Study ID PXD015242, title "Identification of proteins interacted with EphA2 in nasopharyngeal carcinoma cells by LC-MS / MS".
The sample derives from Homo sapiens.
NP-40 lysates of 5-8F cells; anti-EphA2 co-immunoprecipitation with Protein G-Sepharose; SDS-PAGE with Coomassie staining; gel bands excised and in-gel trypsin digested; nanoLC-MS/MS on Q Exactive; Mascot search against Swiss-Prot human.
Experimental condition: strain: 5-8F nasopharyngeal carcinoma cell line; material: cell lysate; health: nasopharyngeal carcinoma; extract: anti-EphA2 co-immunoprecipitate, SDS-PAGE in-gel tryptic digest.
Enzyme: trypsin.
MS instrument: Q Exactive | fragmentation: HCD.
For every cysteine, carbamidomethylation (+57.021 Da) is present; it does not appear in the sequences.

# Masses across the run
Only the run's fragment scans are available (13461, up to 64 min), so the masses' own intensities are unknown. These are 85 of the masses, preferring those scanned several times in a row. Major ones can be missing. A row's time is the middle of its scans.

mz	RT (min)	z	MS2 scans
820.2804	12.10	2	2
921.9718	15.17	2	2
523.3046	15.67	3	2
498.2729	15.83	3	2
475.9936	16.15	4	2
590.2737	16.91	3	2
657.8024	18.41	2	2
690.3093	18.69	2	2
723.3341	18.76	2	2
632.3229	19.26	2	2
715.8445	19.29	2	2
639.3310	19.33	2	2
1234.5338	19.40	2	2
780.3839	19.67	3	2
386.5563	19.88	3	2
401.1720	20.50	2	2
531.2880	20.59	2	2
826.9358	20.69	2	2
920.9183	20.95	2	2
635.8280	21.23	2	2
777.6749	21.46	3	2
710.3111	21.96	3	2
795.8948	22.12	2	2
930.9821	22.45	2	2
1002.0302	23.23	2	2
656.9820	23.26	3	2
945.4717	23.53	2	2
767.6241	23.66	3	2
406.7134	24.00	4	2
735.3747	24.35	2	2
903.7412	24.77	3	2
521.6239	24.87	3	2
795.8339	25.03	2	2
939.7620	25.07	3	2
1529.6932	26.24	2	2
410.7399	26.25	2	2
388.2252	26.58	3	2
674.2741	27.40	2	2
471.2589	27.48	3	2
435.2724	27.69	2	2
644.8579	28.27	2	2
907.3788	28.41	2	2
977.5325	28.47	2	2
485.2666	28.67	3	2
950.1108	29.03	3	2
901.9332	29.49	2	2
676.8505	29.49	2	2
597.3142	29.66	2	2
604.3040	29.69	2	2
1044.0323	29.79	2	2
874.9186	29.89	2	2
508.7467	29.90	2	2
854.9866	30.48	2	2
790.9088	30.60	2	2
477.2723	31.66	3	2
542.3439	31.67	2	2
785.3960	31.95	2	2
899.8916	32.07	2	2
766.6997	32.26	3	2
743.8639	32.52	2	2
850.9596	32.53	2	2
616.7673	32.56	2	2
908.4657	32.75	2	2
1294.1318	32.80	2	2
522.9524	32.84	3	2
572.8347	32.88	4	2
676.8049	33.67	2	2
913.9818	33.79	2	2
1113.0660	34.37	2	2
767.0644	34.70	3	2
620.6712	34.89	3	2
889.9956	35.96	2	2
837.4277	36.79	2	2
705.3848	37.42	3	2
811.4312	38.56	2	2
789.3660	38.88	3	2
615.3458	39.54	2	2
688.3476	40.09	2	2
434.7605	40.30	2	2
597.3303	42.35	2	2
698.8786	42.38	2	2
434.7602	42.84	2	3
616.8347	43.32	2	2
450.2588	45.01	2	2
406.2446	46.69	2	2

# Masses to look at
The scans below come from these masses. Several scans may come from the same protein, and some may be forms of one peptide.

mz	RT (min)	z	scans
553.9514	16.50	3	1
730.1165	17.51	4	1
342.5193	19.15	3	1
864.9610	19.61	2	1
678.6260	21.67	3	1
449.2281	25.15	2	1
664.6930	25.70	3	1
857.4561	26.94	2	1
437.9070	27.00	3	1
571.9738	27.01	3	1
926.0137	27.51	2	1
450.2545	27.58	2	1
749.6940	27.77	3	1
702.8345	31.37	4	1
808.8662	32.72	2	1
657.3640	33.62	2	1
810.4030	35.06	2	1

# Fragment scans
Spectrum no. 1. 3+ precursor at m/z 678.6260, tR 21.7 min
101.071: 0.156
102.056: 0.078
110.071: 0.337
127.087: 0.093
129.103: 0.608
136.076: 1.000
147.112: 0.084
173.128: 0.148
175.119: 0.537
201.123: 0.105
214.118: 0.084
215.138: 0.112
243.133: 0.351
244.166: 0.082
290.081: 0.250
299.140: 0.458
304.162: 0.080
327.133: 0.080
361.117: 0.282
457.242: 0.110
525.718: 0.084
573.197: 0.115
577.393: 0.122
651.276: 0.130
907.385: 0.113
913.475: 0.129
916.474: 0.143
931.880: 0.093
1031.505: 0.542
Peak annotations: 175.12 -> y1 +R; 304.16 -> y2 +E; 651.28 -> y5 +AM(ox)E; 907.39 -> y7 +QQ; 290.08 -> b2 +CE; 361.12 -> b3 +A; 573.20 -> b5 +PD; 101.07 -> Q immonium; 102.06 -> E immonium
Possible peptides:
* CEAPDANQQLQQAM(ox)EER, 90%
From: Golgin subfamily A member 2 (GOLGA2, Q08379)

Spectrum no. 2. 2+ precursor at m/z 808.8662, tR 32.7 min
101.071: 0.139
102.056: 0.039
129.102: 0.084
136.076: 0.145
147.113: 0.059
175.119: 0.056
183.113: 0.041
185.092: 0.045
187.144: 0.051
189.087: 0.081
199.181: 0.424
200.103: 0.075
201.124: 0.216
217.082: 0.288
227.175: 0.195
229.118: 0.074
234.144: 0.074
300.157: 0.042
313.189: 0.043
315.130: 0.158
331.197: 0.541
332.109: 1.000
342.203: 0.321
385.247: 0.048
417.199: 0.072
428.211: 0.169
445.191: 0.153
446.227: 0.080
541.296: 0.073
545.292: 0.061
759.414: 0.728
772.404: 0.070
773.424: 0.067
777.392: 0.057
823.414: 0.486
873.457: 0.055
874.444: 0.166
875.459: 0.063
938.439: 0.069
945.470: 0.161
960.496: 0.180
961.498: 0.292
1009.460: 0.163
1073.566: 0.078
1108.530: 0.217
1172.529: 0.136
Peak annotations: 175.12 -> y1 +R; 823.41 -> y7; 938.44 -> y8 +D; 1172.53 -> y10 +YA; 217.08 -> b2 +SE; 332.11 -> b3 +D; 445.19 -> b4 +I; 759.41 -> y7-CH4SO; 874.44 -> y8-CH4SO; 189.09 -> a2; 417.20 -> a4; 102.06 -> E immonium; 136.08 -> Y immonium
Possible peptides:
* SEDIYADPAAYVM(ox)R, 99%
From: Pleckstrin homology domain-containing family A member 6 (PLEKHA6, Q9Y2H5)

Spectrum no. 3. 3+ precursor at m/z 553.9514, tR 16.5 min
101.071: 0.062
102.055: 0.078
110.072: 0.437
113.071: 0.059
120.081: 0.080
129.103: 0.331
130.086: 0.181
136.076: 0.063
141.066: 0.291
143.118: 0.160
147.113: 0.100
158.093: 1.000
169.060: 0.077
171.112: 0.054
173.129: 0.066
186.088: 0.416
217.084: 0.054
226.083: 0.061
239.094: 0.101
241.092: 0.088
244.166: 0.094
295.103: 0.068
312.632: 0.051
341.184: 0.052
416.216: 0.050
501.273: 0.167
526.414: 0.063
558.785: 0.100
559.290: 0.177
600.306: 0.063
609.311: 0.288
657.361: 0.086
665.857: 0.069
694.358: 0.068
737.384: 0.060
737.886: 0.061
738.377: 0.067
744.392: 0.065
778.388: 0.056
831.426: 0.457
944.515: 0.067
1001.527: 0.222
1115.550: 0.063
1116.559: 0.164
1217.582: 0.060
Peak annotations: 147.11 -> y1 +K; 244.17 -> y2 +P; 657.36 -> y5 +QER; 744.39 -> y6 +S; 831.43 -> y7 +S; 416.22 -> y7²⁺; 944.52 -> y8 +L; 1001.53 -> y9 +G; 501.27 -> y9²⁺; 1116.56 -> y10 +N(deam); 558.79 -> y10²⁺; 609.31 -> y11²⁺ +T; 665.86 -> y12²⁺ +L; 694.36 -> y13²⁺ +G; 737.89 -> y14²⁺ +S; 186.09 -> b2 +NA; 129.10 -> y1-H2O; 130.09 -> y1-NH3; 600.31 -> y11-H2O²⁺; 169.06 -> b2-NH3; 158.09 -> a2; 143.12 -> GL-CO internal; 171.11 -> GL internal; 101.07 -> Q immonium; 102.06 -> E immonium
Possible peptides:
* NASGLTN(deam)GLSSQERPK, 99%
From: Pleckstrin homology domain-containing family A member 6 (PLEKHA6, Q9Y2H5)

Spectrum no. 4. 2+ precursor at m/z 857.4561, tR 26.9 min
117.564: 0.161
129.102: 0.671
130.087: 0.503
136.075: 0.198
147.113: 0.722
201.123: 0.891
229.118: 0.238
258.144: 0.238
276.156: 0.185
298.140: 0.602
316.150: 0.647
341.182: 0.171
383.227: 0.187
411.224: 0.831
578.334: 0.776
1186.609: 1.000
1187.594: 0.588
Peak annotations: 147.11 -> y1 +K; 276.16 -> y2 +E; 1186.61 -> y10; 229.12 -> b2 +DI; 316.15 -> b3 +S; 129.10 -> y1-H2O; 130.09 -> y1-NH3; 258.14 -> y2-H2O; 298.14 -> b3-H2O; 411.22 -> b4-H2O; 201.12 -> a2
Possible peptides:
* DISLVPTRQEVEAEK, 90%
From: Pleckstrin homology domain-containing family A member 6 (PLEKHA6, Q9Y2H5)

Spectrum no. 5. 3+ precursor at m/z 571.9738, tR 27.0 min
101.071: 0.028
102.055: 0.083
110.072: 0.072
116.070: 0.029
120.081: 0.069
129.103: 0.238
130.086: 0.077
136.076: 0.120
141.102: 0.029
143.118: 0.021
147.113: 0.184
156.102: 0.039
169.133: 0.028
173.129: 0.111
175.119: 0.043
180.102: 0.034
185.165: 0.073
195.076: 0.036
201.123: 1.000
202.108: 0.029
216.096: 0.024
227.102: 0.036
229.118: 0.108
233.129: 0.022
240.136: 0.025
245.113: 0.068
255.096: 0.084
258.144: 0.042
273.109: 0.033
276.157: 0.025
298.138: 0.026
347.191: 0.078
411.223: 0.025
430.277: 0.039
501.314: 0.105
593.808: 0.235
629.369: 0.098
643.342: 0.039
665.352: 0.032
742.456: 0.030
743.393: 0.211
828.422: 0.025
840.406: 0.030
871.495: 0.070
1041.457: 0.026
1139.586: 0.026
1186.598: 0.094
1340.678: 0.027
Same neutral mass as scan 4, at another charge and at about the same time. The peaks in common include that scan's b2, y1, y2 and y10.
Peak annotations: 147.11 -> y1 +K; 276.16 -> y2 +E; 347.19 -> y3 +A; 1186.60 -> y10; 593.81 -> y10²⁺; 643.34 -> y11²⁺ +V; 743.39 -> y13²⁺ +SL; 229.12 -> b2 +DI; 1139.59 -> b10; 129.10 -> y1-H2O; 130.09 -> y1-NH3; 258.14 -> y2-H2O; 298.14 -> b3-H2O; 411.22 -> b4-H2O; 201.12 -> a2; 101.07 -> Q immonium; 102.06 -> E immonium
Possible peptides:
* DISLVPTRQEVEAEK, 99%
From: Pleckstrin homology domain-containing family A member 6 (PLEKHA6, Q9Y2H5)

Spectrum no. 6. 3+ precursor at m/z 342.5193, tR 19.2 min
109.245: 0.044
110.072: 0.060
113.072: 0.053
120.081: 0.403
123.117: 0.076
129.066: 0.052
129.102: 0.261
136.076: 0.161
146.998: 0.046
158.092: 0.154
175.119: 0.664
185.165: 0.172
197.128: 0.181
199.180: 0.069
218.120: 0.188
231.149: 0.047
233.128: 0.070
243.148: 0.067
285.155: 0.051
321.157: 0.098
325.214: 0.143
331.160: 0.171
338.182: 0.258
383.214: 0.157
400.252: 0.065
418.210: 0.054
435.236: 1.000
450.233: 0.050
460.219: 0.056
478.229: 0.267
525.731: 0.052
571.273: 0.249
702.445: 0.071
Peak annotations: 175.12 -> y1 +R; 338.18 -> y2 +Y; 435.24 -> y3 +P; 218.12 -> y3²⁺; 331.16 -> b3 +KSD; 478.23 -> b4 +F; 158.09 -> y1-NH3; 321.16 -> y2-NH3; 418.21 -> y3-NH3; 460.22 -> b4-H2O; 450.23 -> a4; 120.08 -> F immonium; 136.08 -> Y immonium
Possible peptides:
* KSDFIPYR, 99%
From: Kinesin-like protein KIF1C (KIF1C, O43896)

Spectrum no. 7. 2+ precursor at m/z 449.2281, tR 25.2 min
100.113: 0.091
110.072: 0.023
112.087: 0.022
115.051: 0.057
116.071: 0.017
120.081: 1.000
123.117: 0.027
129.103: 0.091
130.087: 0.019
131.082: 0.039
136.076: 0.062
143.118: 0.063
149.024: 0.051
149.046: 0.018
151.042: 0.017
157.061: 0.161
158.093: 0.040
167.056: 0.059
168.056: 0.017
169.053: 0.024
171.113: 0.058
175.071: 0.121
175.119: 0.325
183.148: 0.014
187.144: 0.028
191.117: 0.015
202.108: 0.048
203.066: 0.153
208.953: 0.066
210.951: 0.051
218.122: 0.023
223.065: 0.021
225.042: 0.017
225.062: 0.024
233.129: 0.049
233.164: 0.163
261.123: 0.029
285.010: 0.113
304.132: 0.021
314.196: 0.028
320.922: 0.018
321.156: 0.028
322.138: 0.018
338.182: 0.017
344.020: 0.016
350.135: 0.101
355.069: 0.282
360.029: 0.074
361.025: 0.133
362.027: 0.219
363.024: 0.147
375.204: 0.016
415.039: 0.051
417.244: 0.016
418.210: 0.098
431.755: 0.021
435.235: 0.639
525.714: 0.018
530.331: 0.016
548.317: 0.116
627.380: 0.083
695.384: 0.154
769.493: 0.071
Compared with scan 6, the neutral mass is about 128.09 Da lighter. The peaks in common include that scan's y1, y2 and y3. Shifted by that mass: that scan's b3 to 203.07 (b2 here), b4 to 350.14 (b3 here).
Peak annotations: 175.12 -> y1 +R; 338.18 -> y2 +Y; 435.24 -> y3 +P; 548.32 -> y4 +I; 695.38 -> y5 +F; 203.07 -> b2 +SD; 350.14 -> b3 +F; 158.09 -> y1-NH3; 321.16 -> y2-NH3; 418.21 -> y3-NH3; 175.07 -> a2; 322.14 -> a3; 233.13 -> PY-CO internal; 261.12 -> PY internal; 112.09 -> R-NH3 immonium; 120.08 -> F immonium; 136.08 -> Y immonium
Possible peptides:
* SDFIPYR, 99%
From: Kinesin-like protein KIF1C (KIF1C, O43896)

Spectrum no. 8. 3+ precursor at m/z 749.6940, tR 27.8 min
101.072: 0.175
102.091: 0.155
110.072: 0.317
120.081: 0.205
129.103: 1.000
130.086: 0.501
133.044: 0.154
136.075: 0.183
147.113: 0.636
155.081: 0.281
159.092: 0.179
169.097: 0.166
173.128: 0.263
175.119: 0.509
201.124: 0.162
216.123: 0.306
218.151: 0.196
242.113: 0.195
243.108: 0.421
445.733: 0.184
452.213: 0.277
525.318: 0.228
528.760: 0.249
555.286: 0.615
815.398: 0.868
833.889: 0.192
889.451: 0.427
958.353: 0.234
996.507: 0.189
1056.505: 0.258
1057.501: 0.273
Peak annotations: 175.12 -> y1 +R; 555.29 -> y5; 815.40 -> y7 +PY; 1056.51 -> y10 +PGS; 528.76 -> y10²⁺; 833.89 -> y16²⁺; 243.11 -> b3 +ANG; 242.11 -> PGS internal; 452.21 -> PAGPE internal; 136.08 -> Y immonium; 1057.50 -> y10 M+1
Possible peptides:
* ANGLPAGPEPASEPGSPYPEGPR, 90%
From: Pleckstrin homology domain-containing family A member 6 (PLEKHA6, Q9Y2H5)

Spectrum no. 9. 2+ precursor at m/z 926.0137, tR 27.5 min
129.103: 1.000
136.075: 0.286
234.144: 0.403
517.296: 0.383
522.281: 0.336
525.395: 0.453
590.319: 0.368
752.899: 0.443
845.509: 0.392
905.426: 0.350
Peak annotations: 234.14 -> y2 +SK; 590.32 -> y5 +QDL; 522.28 -> b4; 845.51 -> b7 +PIL; 752.90 -> b13²⁺; 129.10 -> y1-H2O; 136.08 -> Y immonium
Possible peptides:
* VREHPILGPYVQDLSK, 90%
From: Kinesin-like protein KIF1C (KIF1C, O43896)

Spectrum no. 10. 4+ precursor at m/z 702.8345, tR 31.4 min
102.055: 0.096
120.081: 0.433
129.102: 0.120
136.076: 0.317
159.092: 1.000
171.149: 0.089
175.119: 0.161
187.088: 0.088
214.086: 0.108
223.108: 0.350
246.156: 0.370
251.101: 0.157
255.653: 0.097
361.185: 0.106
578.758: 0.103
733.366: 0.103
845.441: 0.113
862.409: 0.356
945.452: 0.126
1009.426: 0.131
Peak annotations: 175.12 -> y1 +R; 246.16 -> y2 +A; 361.19 -> y3 +D; 862.41 -> y16²⁺; 159.09 -> b3²⁺ +TKS; 102.06 -> E immonium; 120.08 -> F immonium; 136.08 -> Y immonium
Possible peptides:
* TKSVSSMSEFESLLDCSPYLAGGDAR picked at isotope +1, 35%
From: Microtubule cross-linking factor 2 (MTCL2, O94964), if the peptide is right

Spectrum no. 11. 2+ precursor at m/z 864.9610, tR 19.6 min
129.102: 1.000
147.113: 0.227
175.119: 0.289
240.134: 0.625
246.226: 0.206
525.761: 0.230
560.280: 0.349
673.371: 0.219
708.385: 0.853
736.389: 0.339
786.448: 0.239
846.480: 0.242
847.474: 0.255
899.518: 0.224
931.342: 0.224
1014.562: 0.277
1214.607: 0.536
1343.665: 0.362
Peak annotations: 175.12 -> y1 +R; 560.28 -> y4 +EQQ; 673.37 -> y5 +L; 786.45 -> y6 +L; 899.52 -> y7 +L; 1014.56 -> y8 +D; 1343.67 -> y11 +EEA; 736.39 -> y12²⁺ +K; 240.13 -> b2-H2O
Possible peptides:
* KEKEEADLLLEQQR, 99%
From: Kinesin-like protein KIF1C (KIF1C, O43896) (or a close relative)

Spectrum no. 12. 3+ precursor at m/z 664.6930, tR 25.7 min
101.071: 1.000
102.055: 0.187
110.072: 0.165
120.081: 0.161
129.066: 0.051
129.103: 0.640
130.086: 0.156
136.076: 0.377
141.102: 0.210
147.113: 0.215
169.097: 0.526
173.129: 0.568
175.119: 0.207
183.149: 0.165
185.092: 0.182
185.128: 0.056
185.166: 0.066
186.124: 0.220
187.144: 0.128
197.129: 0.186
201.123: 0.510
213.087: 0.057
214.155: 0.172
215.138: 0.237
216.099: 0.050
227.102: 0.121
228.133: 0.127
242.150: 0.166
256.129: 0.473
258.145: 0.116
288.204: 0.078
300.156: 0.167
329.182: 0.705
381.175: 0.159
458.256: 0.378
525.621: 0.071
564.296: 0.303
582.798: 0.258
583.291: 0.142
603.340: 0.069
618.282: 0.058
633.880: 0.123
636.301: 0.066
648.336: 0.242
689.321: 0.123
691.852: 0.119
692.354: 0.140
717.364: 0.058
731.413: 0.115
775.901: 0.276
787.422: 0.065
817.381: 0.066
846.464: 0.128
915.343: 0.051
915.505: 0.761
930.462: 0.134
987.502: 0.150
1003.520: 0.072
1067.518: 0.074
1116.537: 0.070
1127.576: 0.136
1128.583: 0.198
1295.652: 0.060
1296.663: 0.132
Peak annotations: 147.11 -> y1 +K; 731.41 -> y6; 915.51 -> y8 +PS; 458.26 -> y8²⁺; 1127.58 -> y10 +PD; 564.30 -> y10²⁺; 1295.65 -> y12 +PA; 648.34 -> y12²⁺; 691.85 -> y13²⁺ +S; 775.90 -> y15²⁺ +PA; 201.12 -> b2 +SL; 329.18 -> b3 +Q; 129.10 -> y1-H2O; 130.09 -> y1-NH3; 173.13 -> a2; 256.13 -> PAS internal; 381.18 -> PAPD internal; 101.07 -> Q immonium; 136.08 -> Y immonium; 692.35 -> y13²⁺ M+1
Possible peptides:
* SLQLPASPAPDPSPRPAYK, 99%
From: Pleckstrin homology domain-containing family A member 6 (PLEKHA6, Q9Y2H5)

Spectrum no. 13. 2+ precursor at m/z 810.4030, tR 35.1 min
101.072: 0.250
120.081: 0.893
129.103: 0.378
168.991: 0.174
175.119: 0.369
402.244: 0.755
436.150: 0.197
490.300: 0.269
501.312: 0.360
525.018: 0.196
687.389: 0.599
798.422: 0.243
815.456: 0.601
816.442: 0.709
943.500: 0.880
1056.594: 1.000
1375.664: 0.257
Peak annotations: 175.12 -> y1 +R; 402.24 -> y3 +NL; 501.31 -> y4 +V; 687.39 -> y5 +W; 815.46 -> y6 +Q; 943.50 -> y7 +Q; 1056.59 -> y8 +L; 436.15 -> b4; 798.42 -> y6-NH3; 101.07 -> Q immonium
Possible peptides:
* SSM(ox)NQLQQWVNLR, 99%
From: Pleckstrin homology domain-containing family A member 6 (PLEKHA6, Q9Y2H5)

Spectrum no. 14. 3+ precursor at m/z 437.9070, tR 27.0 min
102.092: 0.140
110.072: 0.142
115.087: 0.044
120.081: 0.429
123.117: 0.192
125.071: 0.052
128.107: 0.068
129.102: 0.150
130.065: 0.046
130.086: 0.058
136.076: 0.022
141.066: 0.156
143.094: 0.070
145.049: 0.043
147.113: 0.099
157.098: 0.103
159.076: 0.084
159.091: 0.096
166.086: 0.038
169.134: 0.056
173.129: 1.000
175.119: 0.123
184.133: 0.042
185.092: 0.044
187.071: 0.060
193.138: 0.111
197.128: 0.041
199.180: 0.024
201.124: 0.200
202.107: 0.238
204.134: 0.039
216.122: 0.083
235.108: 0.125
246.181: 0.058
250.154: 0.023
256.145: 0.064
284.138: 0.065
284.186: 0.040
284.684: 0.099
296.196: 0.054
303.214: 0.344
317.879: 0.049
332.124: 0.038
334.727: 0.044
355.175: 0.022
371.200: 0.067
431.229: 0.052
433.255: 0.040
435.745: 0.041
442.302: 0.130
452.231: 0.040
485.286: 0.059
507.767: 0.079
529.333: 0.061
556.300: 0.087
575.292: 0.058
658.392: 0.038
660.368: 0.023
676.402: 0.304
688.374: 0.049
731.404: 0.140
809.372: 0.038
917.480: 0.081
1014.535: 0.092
Peak annotations: 175.12 -> y1 +R; 303.21 -> y2 +K; 660.37 -> y5 +LED; 731.40 -> y6 +A; 917.48 -> y7 +W; 1014.54 -> y8 +P; 507.77 -> y8²⁺; 556.30 -> y9²⁺ +P; 371.20 -> y9³⁺; 201.12 -> b2 +IS; 173.13 -> a2; 355.18 -> PWA internal; 452.23 -> PPWA internal; 159.09 -> W immonium
Possible peptides:
* ISPPWALEDKR, 99%
From: Pleckstrin homology domain-containing family A member 6 (PLEKHA6, Q9Y2H5)

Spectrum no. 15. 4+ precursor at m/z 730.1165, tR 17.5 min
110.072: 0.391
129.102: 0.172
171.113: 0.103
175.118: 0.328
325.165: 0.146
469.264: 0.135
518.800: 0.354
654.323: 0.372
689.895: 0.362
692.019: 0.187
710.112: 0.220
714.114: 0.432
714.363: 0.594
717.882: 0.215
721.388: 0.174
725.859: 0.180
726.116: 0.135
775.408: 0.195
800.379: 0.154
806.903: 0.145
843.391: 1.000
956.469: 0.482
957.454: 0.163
Peak annotations: 175.12 -> y1 +R; 469.26 -> y8²⁺; 518.80 -> y9²⁺ +V; 806.90 -> y14²⁺; 654.32 -> y17³⁺ +PNH; 692.02 -> y18³⁺ +I; 843.39 -> b8; 956.47 -> b9 +I; 110.07 -> H immonium
Possible peptides:
* RPATTNSDIPNHNM(ox)VSEVPPERPSVR picked at isotope +1, 60%
From: Pleckstrin homology domain-containing family A member 6 (PLEKHA6, Q9Y2H5), if the peptide is right

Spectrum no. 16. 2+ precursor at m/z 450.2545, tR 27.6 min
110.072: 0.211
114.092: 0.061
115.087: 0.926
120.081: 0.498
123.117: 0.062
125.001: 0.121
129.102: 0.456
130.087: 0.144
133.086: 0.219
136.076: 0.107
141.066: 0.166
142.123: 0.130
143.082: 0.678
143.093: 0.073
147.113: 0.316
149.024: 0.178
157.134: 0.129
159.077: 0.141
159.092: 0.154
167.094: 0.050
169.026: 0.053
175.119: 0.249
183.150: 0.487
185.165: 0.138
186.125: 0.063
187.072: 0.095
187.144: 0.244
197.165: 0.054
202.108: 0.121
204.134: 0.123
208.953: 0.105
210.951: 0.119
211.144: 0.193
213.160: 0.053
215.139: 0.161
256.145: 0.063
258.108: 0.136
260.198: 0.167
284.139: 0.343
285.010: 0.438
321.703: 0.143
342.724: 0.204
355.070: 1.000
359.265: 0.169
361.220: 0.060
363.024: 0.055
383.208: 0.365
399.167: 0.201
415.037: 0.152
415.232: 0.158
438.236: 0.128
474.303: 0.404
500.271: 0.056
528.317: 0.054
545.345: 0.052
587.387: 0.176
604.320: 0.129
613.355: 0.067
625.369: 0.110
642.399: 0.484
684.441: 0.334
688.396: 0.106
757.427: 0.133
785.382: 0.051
Peak annotations: 147.11 -> y1 +K; 260.20 -> y2 +L; 359.27 -> y3 +V; 545.35 -> y4 +W; 642.40 -> y5 +P; 321.70 -> y5²⁺; 757.43 -> y6 +D; 143.08 -> b2 +AA; 258.11 -> b3 +D; 129.10 -> y1-H2O; 130.09 -> y1-NH3; 528.32 -> y4-NH3; 625.37 -> y5-NH3; 115.09 -> a2; 383.21 -> PWV internal; 399.17 -> DPW internal; 159.09 -> W immonium
Possible peptides:
* AADPWVLK, 99%
From: Microtubule cross-linking factor 2 (MTCL2, O94964)

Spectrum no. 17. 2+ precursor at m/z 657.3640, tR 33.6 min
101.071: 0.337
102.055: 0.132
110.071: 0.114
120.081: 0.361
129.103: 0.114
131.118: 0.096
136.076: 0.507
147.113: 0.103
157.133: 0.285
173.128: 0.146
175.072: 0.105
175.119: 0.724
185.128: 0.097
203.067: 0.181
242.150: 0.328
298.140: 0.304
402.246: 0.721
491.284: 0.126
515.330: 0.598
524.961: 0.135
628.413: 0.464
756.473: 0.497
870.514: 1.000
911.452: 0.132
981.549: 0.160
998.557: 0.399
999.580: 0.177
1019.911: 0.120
Peak annotations: 175.12 -> y1 +R; 402.25 -> y3 +NI; 515.33 -> y4 +I; 628.41 -> y5 +L; 756.47 -> y6 +Q; 870.51 -> y7 +N; 203.07 -> b2 +DS; 981.55 -> y8-NH3; 491.28 -> y8-NH3²⁺; 298.14 -> b3-H2O; 175.07 -> a2; 242.15 -> LQ internal; 101.07 -> Q immonium
Possible peptides:
* DSLQNQLINIR, 99%
From: Pleckstrin homology domain-containing family A member 6 (PLEKHA6, Q9Y2H5)

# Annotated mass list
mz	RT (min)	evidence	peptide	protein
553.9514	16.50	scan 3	NASGLTN(deam)GLSSQERPK	PLEKHA6
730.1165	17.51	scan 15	RPATTNSDIPNHNM(ox)VSEVPPERPSVR picked at isotope +1 (uncertain)	PLEKHA6, if the peptide is right
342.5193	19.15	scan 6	KSDFIPYR	KIF1C
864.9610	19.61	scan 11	KEKEEADLLLEQQR	KIF1C (or a close relative)
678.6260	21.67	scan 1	CEAPDANQQLQQAM(ox)EER	GOLGA2
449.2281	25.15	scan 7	SDFIPYR	KIF1C
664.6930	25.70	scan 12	SLQLPASPAPDPSPRPAYK	PLEKHA6
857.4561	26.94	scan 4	DISLVPTRQEVEAEK	PLEKHA6
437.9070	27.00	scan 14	ISPPWALEDKR	PLEKHA6
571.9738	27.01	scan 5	DISLVPTRQEVEAEK	PLEKHA6
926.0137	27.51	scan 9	VREHPILGPYVQDLSK	KIF1C
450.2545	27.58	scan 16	AADPWVLK	MTCL2
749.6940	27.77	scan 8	ANGLPAGPEPASEPGSPYPEGPR	PLEKHA6
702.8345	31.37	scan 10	TKSVSSMSEFESLLDCSPYLAGGDAR picked at isotope +1 (only a guess)	MTCL2, if the peptide is right
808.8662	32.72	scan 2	SEDIYADPAAYVM(ox)R	PLEKHA6
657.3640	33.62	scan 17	DSLQNQLINIR	PLEKHA6
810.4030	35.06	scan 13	SSM(ox)NQLQQWVNLR	PLEKHA6

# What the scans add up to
- Scans 2, 3, 4, 5, 8, 12, 13, 14 and 17: 8 peptides of Pleckstrin homology domain-containing family A member 6 (PLEKHA6, Q9Y2H5). These scans cover residues 236-258, 313-325, 383-393, 488-501, 590-600, 747-761, 792-807 and 842-860 of its 1048 residues. Scan 15 may belong here too.
- Scans 6, 7, 9 and 11: 4 peptides of Kinesin-like protein KIF1C (KIF1C, O43896). These scans cover residues 168-183, 294-301 and 656-669 of its 1103 residues. 1 of the peptides could also come from a close relative.